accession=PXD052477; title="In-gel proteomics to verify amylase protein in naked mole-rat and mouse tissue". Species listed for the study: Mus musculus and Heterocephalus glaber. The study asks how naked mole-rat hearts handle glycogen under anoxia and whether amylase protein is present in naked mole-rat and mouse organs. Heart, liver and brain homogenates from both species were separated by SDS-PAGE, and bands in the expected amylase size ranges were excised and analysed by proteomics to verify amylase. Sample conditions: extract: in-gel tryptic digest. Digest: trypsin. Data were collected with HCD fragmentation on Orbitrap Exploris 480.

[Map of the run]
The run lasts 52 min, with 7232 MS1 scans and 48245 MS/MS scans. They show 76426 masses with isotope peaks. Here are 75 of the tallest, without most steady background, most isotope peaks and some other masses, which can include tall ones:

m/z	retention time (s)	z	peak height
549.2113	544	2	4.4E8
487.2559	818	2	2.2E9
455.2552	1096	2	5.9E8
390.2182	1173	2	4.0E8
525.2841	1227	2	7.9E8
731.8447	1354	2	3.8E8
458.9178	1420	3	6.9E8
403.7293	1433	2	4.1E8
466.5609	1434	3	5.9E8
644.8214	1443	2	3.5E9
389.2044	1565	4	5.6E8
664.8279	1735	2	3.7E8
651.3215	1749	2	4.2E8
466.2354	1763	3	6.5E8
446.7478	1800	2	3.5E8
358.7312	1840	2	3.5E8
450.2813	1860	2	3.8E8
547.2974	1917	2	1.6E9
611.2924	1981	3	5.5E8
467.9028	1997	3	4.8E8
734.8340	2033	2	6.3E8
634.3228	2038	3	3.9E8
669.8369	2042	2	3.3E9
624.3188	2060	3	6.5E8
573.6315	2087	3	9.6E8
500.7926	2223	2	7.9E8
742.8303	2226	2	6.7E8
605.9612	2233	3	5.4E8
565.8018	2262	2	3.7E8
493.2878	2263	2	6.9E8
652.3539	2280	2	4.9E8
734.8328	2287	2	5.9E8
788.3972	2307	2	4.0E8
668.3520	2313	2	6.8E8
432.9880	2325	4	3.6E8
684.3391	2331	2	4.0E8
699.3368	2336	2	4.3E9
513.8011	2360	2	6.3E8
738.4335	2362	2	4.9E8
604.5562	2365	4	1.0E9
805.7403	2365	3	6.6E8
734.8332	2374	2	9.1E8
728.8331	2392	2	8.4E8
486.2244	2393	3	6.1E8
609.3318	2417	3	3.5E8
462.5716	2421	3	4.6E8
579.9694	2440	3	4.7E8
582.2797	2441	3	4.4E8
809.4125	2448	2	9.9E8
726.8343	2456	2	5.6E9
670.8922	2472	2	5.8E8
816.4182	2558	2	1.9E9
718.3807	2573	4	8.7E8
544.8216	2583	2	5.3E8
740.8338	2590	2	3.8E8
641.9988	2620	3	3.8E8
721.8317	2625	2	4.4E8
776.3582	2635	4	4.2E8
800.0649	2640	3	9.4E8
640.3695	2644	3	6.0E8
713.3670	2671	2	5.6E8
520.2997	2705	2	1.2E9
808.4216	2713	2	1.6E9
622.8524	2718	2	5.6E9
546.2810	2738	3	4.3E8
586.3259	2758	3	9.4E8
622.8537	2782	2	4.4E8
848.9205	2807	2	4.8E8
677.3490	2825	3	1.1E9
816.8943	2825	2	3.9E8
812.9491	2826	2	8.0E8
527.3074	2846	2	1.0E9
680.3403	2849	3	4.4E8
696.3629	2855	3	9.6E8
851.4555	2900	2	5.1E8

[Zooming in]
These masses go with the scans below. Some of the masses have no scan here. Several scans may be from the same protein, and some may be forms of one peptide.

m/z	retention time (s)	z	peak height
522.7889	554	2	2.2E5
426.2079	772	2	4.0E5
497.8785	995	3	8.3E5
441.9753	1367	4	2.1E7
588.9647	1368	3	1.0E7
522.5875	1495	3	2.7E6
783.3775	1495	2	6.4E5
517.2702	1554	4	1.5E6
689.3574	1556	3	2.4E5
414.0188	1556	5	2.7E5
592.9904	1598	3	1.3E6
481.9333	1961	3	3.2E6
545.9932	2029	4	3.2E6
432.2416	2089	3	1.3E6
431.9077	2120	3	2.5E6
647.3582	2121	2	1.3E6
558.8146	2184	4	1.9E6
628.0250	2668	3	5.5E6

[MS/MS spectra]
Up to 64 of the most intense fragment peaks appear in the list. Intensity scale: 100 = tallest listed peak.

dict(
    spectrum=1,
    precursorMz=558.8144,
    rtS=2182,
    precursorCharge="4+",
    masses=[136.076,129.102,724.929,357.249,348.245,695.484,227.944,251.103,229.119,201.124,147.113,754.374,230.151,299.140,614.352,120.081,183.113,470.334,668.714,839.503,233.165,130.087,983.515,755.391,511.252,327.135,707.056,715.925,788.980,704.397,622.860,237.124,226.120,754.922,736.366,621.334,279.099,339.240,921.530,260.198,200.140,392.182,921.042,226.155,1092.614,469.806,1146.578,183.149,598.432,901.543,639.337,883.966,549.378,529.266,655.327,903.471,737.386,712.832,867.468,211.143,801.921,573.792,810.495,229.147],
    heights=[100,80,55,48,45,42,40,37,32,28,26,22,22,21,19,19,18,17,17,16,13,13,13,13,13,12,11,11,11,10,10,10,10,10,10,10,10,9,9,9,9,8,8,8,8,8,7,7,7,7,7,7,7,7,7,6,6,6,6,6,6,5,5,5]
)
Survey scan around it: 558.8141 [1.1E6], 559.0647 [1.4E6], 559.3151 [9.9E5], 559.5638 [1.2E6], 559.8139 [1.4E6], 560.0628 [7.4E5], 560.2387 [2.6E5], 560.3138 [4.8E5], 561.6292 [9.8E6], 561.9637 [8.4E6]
Peak annotations:
129.102  y1-H2O
130.087  y1-NH3
136.076  Y immonium
147.113  y1
183.149  internal-LP-CO
201.124  a2
211.143  internal-LP
226.120  internal-PQ
226.155  internal-KP
229.119  b2
230.151  internal-TK
251.103  internal-DY-CO
260.198  y2
279.099  internal-DY
299.140  internal-YY-CO
327.135  internal-YY
339.240  y3-H2O
348.245  y6 2+
357.249  y3
392.182  b3
469.806  y8 2+
470.334  y4
511.252  internal-PQGLD
549.378  internal-PKLPL
598.432  y5
614.352  y16 3+
668.714  y17 3+
695.484  y6
707.056  y18 3+
715.925  y13-H2O 2+
724.929  y13 2+
788.980  y14 2+
839.503  y15 2+
921.042  y16 2+
Peptide: LDYYTKPQGLDKDPKLPLK
ID confidence: 99%
From: Ankyrin repeat and MYND domain-containing protein 2 (ANKMY2, A0A0P6JB52, Heterocephalus glaber)

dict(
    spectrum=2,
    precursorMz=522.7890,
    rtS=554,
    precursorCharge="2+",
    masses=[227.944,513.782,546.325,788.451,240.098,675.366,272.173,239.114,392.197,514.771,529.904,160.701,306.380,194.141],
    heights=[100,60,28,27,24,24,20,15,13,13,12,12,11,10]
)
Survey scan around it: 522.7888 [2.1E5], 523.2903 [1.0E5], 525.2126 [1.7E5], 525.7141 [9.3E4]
Peak annotations:
239.114  b2-H2O
240.098  b2-NH3
513.782  prec-H2O 2+
546.325  y5
675.366  y6
788.451  y7
Peptide: QQLEAAKEK
ID confidence: 90%
From: Ankyrin repeat and MYND domain-containing protein 2 (ANKMY2, A0A0P6JB52, Heterocephalus glaber)

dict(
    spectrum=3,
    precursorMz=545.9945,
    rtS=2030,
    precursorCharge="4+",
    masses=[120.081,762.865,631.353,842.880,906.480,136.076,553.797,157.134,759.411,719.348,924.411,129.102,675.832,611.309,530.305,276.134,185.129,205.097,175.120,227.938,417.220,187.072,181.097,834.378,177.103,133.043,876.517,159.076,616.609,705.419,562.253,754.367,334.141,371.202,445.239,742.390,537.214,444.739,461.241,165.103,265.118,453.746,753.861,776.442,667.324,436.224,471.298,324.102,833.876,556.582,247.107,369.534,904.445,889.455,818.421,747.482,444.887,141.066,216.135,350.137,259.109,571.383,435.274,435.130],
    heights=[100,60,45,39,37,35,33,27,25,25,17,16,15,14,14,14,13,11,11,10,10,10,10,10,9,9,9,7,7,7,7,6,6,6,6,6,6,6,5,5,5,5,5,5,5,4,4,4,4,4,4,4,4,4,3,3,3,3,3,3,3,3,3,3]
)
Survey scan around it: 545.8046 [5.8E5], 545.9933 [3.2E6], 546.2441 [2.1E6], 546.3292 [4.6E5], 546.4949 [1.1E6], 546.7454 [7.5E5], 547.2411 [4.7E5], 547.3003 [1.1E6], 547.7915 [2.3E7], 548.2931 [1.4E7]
Peak annotations:
120.081  F immonium
133.043  C(cam) immonium
136.076  Y immonium
159.076  internal-GE-CO
175.120  y1
177.103  a2
187.072  internal-GE
205.097  b2
324.102  internal-YC(cam)
334.141  b3
350.137  internal-GEY
369.534  y9 3+
461.241  y7 2+
553.797  y9 2+
562.253  y14 3+
611.309  y10 2+
616.609  y15 3+
667.324  y11-NH3 2+
675.832  y11 2+
719.348  y12 2+
753.861  y13-H2O 2+
754.367  y13-H2O 2+ isotope
762.865  y13 2+
833.876  y14-H2O 2+
842.880  y14 2+
904.445  y7-NH3
924.411  y15 2+
Peptide: FGEYC(cam)SSEDGKGREWFAR
ID confidence: 99%
From: Uncharacterized protein KIAA0513 homolog isoform X2 (Kiaa0513, G5BJF5, Heterocephalus glaber)
Probable co-eluting peptide: AIFQTIQNR (2+, m/z 545.81): b2 185.129, y3 417.220, y4 530.305, y5 631.353, y6 759.411, y7 906.480

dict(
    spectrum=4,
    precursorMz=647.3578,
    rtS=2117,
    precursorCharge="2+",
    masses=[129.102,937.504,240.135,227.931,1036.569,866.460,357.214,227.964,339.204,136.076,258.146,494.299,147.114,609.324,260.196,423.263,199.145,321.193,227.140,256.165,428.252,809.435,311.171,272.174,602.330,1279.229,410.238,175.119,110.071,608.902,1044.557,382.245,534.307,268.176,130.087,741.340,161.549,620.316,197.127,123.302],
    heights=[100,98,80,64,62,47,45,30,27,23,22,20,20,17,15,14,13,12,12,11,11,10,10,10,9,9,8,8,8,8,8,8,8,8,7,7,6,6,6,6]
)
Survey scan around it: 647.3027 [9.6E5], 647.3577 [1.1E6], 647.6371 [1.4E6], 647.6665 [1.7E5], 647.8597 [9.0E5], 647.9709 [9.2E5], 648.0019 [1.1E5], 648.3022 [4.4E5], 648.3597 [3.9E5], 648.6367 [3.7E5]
Peak annotations:
129.102  y1-H2O
130.087  y1-NH3
136.076  Y immonium
147.114  y1
240.135  b2-H2O
258.146  b2
260.196  y2
339.204  b3-H2O
357.214  b3
410.238  b4-H2O
423.263  y3
428.252  b4
494.299  y4
609.324  y5
809.435  y7
866.460  y8
937.504  y9
1036.569  y10
Peptide: EKVAGSIDAYLK
ID confidence: 99%
From: Uncharacterized protein KIAA0513 homolog isoform X2 (Kiaa0513, G5BJF5, Heterocephalus glaber)

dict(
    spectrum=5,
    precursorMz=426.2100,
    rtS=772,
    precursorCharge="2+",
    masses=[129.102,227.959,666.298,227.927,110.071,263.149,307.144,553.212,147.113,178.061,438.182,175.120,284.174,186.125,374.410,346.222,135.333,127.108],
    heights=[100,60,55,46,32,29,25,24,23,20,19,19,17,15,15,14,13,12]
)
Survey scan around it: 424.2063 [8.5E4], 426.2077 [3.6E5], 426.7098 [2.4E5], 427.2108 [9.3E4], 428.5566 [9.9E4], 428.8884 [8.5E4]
Peak annotations:
129.102  y1-H2O
147.113  y1
186.125  b2
307.144  y2
438.182  y3
553.212  y4
666.298  y5
Peptide: GKLDMC(cam)K
ID confidence: 99%
From: Ankyrin repeat and MYND domain-containing protein 2 (ANKMY2, A0A0P6JB52, Heterocephalus glaber)

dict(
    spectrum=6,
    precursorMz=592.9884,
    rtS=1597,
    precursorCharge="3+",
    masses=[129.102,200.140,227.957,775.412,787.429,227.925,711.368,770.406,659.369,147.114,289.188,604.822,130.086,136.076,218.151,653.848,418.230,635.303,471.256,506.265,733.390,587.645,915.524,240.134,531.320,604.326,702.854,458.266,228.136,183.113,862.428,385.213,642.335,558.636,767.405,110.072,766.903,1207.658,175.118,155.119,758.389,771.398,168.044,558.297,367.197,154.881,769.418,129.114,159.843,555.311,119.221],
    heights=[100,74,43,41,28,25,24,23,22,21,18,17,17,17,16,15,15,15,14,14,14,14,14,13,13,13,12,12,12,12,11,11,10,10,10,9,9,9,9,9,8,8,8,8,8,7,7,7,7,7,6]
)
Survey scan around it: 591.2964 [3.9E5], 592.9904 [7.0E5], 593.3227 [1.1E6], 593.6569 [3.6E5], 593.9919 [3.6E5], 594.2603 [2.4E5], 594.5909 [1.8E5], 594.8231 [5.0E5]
Peak annotations:
129.102  y1-H2O
130.086  y1-NH3
136.076  Y immonium
147.114  y1
200.140  a2
218.151  y2
228.136  b2
289.188  y3
367.197  b6 2+
385.213  y7-H2O 2+
418.230  y4
458.266  y8 2+
471.256  b4
506.265  internal-KDVY
531.320  y5
604.326  y10 2+
604.822  y10 2+ isotope
642.335  y6-NH3
653.848  y11 2+
659.369  y6
702.854  y12-NH3 2+
711.368  y12 2+
733.390  b6
766.903  y13-NH3 2+
767.405  y13-NH3 2+ isotope
769.418  y7-H2O
770.406  y7-NH3
771.398  b13-H2O 2+
775.412  y13 2+
787.429  y7
862.428  b7
915.524  y8
Peptide: NLKDVYEKQQLEAAK
ID confidence: 99%
From: Ankyrin repeat and MYND domain-containing protein 2 (ANKMY2, A0A0P6JB52, Heterocephalus glaber)

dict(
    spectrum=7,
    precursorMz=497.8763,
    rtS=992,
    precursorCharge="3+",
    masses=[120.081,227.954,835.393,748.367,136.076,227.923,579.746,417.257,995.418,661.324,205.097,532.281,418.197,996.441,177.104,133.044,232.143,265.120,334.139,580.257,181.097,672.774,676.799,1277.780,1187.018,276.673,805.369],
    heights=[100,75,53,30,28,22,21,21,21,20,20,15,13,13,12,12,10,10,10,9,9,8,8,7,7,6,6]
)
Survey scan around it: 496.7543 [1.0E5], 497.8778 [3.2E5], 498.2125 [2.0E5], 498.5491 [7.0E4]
Against scan 3, this peptide measures about 689.34 Da lighter. Recurring here: that scan's b2 and b3. Shifted by that mass, divided by the ion's charge: scan 3's y13 2+ to 418.197 (y8 2+ here), y15 2+ to 579.746 (y10 2+ here).
Peak annotations:
120.081  F immonium
133.044  C(cam) immonium
136.076  Y immonium
177.104  a2
205.097  b2
232.143  y2
334.139  b3
417.257  y4
418.197  y8 2+
532.281  y5
579.746  y10 2+
661.324  y6
672.774  y12 2+
748.367  y7
835.393  y8
995.418  y9
Peptide: FGEYC(cam)SSEDGKGR
ID confidence: 99%
From: Uncharacterized protein KIAA0513 homolog isoform X2 (Kiaa0513, G5BJF5, Heterocephalus glaber)

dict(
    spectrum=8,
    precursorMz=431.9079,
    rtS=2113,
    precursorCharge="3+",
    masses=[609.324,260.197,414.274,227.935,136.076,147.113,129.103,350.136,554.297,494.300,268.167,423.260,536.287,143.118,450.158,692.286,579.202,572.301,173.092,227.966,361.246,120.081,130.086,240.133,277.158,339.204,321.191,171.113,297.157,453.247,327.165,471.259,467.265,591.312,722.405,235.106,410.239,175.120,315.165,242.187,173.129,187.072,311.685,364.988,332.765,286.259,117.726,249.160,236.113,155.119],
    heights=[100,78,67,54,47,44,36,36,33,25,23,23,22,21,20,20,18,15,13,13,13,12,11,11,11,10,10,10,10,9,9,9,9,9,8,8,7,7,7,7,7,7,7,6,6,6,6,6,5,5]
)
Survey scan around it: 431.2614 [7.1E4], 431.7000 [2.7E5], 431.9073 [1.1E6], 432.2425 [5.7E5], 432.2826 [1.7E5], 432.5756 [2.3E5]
Same neutral mass as scan 4, at another charge and at about the same time. The peaks in common include that scan's y1, y2, y3, y4 and y5.
Peak annotations:
129.103  y1-H2O
130.086  y1-NH3
136.076  Y immonium
143.118  internal-VA-CO
147.113  y1
171.113  internal-VA
187.072  internal-DA
235.106  internal-AY
240.133  b2-H2O
242.187  y2-H2O
260.197  y2
315.165  internal-VAGS
339.204  b3-H2O
350.136  internal-DAY
410.239  b4-H2O
423.260  y3
467.265  b5-H2O
494.300  y4
554.297  b6-H2O
572.301  b6
591.312  y5-H2O
609.324  y5
722.405  y6
Peptide: EKVAGSIDAYLK
ID confidence: 99%
From: Uncharacterized protein KIAA0513 homolog isoform X2 (Kiaa0513, G5BJF5, Heterocephalus glaber)

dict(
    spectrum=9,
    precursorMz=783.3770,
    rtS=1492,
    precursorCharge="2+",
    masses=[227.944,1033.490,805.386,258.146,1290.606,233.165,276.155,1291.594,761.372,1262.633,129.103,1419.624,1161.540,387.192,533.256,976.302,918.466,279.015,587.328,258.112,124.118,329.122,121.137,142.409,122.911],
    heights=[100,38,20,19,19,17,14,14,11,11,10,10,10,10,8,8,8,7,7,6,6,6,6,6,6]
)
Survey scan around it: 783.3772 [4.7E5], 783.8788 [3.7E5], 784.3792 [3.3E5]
Peak annotations:
129.103  y1-H2O
233.165  a2
258.146  y2-H2O
276.155  y2
387.192  y3-H2O
533.256  y4
761.372  y6
805.386  b7
918.466  b8
1033.490  b9
1161.540  b10
1290.606  b11
1419.624  b12
Peptide: IFSGREDLDQEEK
ID confidence: 99%
From: Uncharacterized protein KIAA0513 homolog isoform X2 (Kiaa0513, G5BJF5, Heterocephalus glaber)

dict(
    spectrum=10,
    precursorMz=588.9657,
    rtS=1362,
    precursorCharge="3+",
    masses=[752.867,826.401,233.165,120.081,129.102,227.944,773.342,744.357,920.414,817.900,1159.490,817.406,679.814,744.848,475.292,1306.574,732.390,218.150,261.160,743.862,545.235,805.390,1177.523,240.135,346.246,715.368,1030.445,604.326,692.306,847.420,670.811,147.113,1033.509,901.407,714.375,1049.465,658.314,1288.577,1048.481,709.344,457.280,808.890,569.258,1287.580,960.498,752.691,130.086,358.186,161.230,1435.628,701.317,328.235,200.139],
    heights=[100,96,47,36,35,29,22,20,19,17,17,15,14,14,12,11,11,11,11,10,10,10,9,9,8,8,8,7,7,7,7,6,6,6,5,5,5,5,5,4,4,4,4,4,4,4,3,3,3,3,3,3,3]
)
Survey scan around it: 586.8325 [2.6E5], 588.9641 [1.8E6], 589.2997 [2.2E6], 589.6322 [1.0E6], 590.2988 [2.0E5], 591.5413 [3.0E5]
Compared with scan 9, the neutral mass is about 199.14 Da heavier. Recurring here: scan 9's b7 and b9. Moved by the same mass: scan 9's y2 to 475.292 (y4 here), y4 to 732.390 (y6 here), y6 to 960.498 (y8 here).
Peak annotations:
120.081  F immonium
129.102  y1-H2O
130.086  y1-NH3
147.113  y1
200.139  y2-H2O
218.150  y2
233.165  a2
261.160  b2
328.235  y3-H2O
346.246  y3
358.186  y6-NH3 2+
457.280  y4-H2O
475.292  y4
604.326  y5
701.317  b12-H2O 2+
709.344  y12 2+
714.375  y6-H2O
715.368  y6-NH3
732.390  y6
743.862  y13-H2O 2+
744.357  y13-NH3 2+
752.867  y13 2+
805.390  b7
817.406  y14-H2O 2+
817.900  y14-NH3 2+
826.401  y14 2+
847.420  y7
960.498  y8
1033.509  b9
Peptide: IFSGREDLDQEEKAK
ID confidence: 99%
From: Uncharacterized protein KIAA0513 homolog isoform X2 (Kiaa0513, G5BJF5, Heterocephalus glaber)

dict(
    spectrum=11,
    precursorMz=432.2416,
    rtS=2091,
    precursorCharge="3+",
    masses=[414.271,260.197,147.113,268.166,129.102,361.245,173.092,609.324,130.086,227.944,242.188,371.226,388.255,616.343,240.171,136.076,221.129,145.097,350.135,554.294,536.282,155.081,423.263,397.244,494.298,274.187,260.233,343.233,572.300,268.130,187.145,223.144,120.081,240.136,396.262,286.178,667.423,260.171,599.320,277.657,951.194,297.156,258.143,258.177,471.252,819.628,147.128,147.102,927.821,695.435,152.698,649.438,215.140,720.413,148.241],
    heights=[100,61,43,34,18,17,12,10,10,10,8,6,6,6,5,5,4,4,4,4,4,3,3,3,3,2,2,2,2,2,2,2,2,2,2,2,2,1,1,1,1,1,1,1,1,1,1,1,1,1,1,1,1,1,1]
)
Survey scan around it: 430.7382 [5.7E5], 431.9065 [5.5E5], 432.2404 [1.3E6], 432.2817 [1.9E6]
Peak annotations:
129.102  y1-H2O
130.086  y1-NH3
136.076  Y immonium
147.113  y1
240.136  b2-H2O
242.188  y2-H2O
258.143  b2
260.197  y2
350.135  internal-DAY
423.263  y3
494.298  y4
554.294  b6-H2O
572.300  b6
609.324  y5
Peptide: EKVAGSIDAYLK isolated at M+1
ID confidence: 99%
From: Uncharacterized protein KIAA0513 homolog isoform X2 (Kiaa0513, G5BJF5, Heterocephalus glaber)

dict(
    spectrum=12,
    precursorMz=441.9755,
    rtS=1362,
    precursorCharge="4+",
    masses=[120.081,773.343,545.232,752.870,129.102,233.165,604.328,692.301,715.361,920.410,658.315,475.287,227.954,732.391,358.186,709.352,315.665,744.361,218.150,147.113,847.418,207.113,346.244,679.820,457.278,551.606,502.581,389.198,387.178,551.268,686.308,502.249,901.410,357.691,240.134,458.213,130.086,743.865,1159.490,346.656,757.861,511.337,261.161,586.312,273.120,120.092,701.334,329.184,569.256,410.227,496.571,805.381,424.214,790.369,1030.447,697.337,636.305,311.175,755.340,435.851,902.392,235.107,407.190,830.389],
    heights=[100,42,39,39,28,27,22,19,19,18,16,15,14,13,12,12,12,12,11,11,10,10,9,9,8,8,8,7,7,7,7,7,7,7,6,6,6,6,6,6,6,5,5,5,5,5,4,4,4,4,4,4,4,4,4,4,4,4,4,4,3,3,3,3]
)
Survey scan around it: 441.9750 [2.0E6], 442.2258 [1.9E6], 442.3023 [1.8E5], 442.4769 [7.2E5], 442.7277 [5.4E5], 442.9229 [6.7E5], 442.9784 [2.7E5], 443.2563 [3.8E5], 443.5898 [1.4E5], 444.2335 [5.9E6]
The same neutral mass as scan 10, at another charge and at about the same time. Recurring here: scan 10's y2, y3, y4, y5, y6, y7, y12 2+ and y13 2+.
Peak annotations:
120.081  F immonium
129.102  y1-H2O
130.086  y1-NH3
147.113  y1
207.113  internal-FS-CO
218.150  y2
233.165  a2
235.107  internal-FS
261.161  b2
329.184  internal-EKA
346.244  y3
357.691  y6-H2O 2+
358.186  y6-NH3 2+
424.214  y7 2+
457.278  y4-H2O
475.287  y4
502.249  y13 3+
502.581  y13 3+ isotope
551.268  y14 3+
551.606  y14 3+ isotope
586.312  y5-H2O
604.328  y5
709.352  y12 2+
715.361  y6-NH3
732.391  y6
743.865  y13-H2O 2+
744.361  y13-NH3 2+
752.870  y13 2+
805.381  b7
830.389  y7-NH3
847.418  y7
Peptide: IFSGREDLDQEEKAK
ID confidence: 99%
From: Uncharacterized protein KIAA0513 homolog isoform X2 (Kiaa0513, G5BJF5, Heterocephalus glaber)

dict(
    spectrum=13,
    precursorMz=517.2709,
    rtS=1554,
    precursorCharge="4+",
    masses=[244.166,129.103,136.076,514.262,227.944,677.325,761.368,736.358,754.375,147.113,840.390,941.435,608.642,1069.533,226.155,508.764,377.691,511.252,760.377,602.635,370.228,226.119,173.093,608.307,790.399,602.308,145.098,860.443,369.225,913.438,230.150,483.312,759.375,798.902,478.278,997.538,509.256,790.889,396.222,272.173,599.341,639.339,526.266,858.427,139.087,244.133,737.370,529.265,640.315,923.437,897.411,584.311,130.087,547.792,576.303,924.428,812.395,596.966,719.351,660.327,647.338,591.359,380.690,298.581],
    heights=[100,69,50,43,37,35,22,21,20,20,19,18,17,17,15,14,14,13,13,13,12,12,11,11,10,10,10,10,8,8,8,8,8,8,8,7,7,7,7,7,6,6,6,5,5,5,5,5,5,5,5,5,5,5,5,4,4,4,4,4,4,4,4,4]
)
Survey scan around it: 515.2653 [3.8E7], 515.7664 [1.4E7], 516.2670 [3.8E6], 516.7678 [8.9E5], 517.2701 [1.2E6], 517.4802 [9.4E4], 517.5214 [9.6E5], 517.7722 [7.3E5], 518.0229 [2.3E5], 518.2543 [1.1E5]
Peak annotations:
129.103  y1-H2O
130.087  y1-NH3
136.076  Y immonium
147.113  y1
226.119  internal-PQ
226.155  y2-H2O
230.150  internal-TK
244.166  y2
396.222  internal-PQGL
511.252  internal-PQGLD
514.262  b4
526.266  b8-H2O 2+
584.311  y5-H2O
602.308  y5
608.307  b15 3+
608.642  b15 3+ isotope
677.325  b5
790.399  b13 2+
812.395  a6
840.390  b6
913.438  a7
923.437  b7-H2O
924.428  b7-NH3
941.435  b7
997.538  y9
1069.533  b8
Peptide: ERLDYYTKPQGLDKDPK
ID confidence: 99%
From: Ankyrin repeat and MYND domain-containing protein 2 (ANKMY2, A0A0P6JB52, Heterocephalus glaber)

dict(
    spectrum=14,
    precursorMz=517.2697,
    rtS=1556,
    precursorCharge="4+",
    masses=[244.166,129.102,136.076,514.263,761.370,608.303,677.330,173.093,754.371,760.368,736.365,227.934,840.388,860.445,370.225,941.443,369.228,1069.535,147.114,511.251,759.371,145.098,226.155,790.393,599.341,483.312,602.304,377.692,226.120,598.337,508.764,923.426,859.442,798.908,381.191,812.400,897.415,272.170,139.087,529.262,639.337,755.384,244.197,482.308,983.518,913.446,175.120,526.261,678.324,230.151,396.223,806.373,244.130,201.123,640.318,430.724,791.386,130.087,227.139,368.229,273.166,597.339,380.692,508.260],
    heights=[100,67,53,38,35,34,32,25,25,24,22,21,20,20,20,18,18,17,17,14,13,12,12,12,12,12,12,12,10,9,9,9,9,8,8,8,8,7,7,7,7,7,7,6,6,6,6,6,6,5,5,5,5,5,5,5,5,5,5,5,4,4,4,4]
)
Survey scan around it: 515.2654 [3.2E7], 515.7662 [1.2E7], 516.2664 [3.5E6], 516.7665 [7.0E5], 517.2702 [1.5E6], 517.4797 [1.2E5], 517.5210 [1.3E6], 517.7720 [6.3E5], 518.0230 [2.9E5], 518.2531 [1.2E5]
Same precursor as scan 13 and at about the same time. Recurring here: that scan's b6, b7, b8, b13 2+, b15 3+, y1, y2 and y5.
Peak annotations:
129.102  y1-H2O
130.087  y1-NH3
136.076  Y immonium
147.114  y1
226.120  internal-PQ
226.155  y2-H2O
227.139  y2-NH3
230.151  internal-TK
244.130  internal-DK
244.166  y2
396.223  internal-PQGL
511.251  internal-PQGLD
514.263  b4
526.261  b8-H2O 2+
602.304  y5
608.303  b15 3+
677.330  b5
755.384  y7-NH3
790.393  b13 2+
812.400  a6
840.388  b6
913.446  a7
923.426  b7-H2O
941.443  b7
1069.535  b8
Peptide: ERLDYYTKPQGLDKDPK
ID confidence: 99%
From: Ankyrin repeat and MYND domain-containing protein 2 (ANKMY2, A0A0P6JB52, Heterocephalus glaber)

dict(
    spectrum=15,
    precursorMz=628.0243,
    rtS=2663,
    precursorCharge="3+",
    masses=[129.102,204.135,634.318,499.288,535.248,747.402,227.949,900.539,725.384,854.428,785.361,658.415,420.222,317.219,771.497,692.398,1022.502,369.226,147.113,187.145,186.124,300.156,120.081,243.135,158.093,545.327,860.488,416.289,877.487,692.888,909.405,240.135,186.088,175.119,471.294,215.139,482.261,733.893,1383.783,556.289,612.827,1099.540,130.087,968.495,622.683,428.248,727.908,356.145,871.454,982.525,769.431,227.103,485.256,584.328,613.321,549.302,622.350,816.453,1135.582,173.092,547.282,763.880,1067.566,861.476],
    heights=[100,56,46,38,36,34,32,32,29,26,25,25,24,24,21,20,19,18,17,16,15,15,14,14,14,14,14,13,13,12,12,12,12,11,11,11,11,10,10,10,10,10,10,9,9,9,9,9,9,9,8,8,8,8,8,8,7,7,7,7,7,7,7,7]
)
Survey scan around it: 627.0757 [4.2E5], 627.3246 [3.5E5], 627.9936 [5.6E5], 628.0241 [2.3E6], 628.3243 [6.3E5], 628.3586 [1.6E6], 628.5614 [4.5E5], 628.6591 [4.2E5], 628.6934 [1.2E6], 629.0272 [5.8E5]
Peak annotations:
129.102  y1-H2O
130.087  y1-NH3
147.113  y1
186.124  b2
204.135  y2
215.139  internal-EL-CO
227.103  internal-PE
243.135  internal-EL
300.156  internal-GEL
317.219  y3
356.145  internal-PEE
416.289  y4
428.248  b4
471.294  a5
482.261  b5-NH3
499.288  b5
545.327  y5
547.282  b10-H2O 2+
556.289  b10 2+
612.827  b11 2+
622.350  prec-NH3 3+
622.683  prec-NH3 3+ isotope
658.415  y6
692.398  y12 2+
725.384  b7
727.908  y13 2+
733.893  b13 2+
771.497  y7
854.428  b8
877.487  y16 2+
900.539  y8
982.525  b9
1383.783  y12
Peptide: KGELAPEEKELLEVIGK
ID confidence: 99%
From: Ankyrin repeat and MYND domain-containing protein 2 (ANKMY2, A0A0P6JB52, Heterocephalus glaber)
Probable co-eluting peptide: FKNENFEIIIVDTSGR (3+, m/z 628.00): y1 175.119, y4 420.222, y5 535.248, y6 634.318, y7 747.402, y8 860.488, b7 909.405, b8 1022.502, b9 1135.582

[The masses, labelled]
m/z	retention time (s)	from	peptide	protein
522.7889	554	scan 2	QQLEAAKEK	ANKMY2
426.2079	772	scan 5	GKLDMC(cam)K	ANKMY2
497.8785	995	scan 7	FGEYC(cam)SSEDGKGR	Uncharacterized protein KIAA0513 homolog isoform X2 (G5BJF5)
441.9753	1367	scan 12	IFSGREDLDQEEKAK	Uncharacterized protein KIAA0513 homolog isoform X2 (G5BJF5)
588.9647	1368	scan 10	IFSGREDLDQEEKAK	Uncharacterized protein KIAA0513 homolog isoform X2 (G5BJF5)
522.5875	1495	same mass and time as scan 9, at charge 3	IFSGREDLDQEEK	Uncharacterized protein KIAA0513 homolog isoform X2 (G5BJF5)
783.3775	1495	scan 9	IFSGREDLDQEEK	Uncharacterized protein KIAA0513 homolog isoform X2 (G5BJF5)
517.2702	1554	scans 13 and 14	ERLDYYTKPQGLDKDPK	ANKMY2
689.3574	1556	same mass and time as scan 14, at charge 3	ERLDYYTKPQGLDKDPK	ANKMY2
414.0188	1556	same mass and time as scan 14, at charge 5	ERLDYYTKPQGLDKDPK	ANKMY2
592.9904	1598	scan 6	NLKDVYEKQQLEAAK	ANKMY2
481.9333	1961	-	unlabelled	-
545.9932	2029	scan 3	FGEYC(cam)SSEDGKGREWFAR	Uncharacterized protein KIAA0513 homolog isoform X2 (G5BJF5)
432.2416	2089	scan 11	EKVAGSIDAYLK isolated at M+1	Uncharacterized protein KIAA0513 homolog isoform X2 (G5BJF5)
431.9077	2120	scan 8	EKVAGSIDAYLK	Uncharacterized protein KIAA0513 homolog isoform X2 (G5BJF5)
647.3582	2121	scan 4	EKVAGSIDAYLK	Uncharacterized protein KIAA0513 homolog isoform X2 (G5BJF5)
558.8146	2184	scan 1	LDYYTKPQGLDKDPKLPLK	ANKMY2
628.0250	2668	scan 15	KGELAPEEKELLEVIGK	ANKMY2

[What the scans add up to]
- Scans 1, 2, 5, 6, 13, 14 and 15: 6 peptides of Ankyrin repeat and MYND domain-containing protein 2 (ANKMY2, A0A0P6JB52, Heterocephalus glaber). These scans cover residues 6-22, 57-63, 139-159 and 359-375 of its 441 residues.
- Scans 3, 4, 7, 8, 9, 10, 11 and 12: 5 peptides of Uncharacterized protein KIAA0513 homolog isoform X2 (Kiaa0513, G5BJF5, Heterocephalus glaber). These scans cover residues 106-138 and 203-214 of its 407 residues.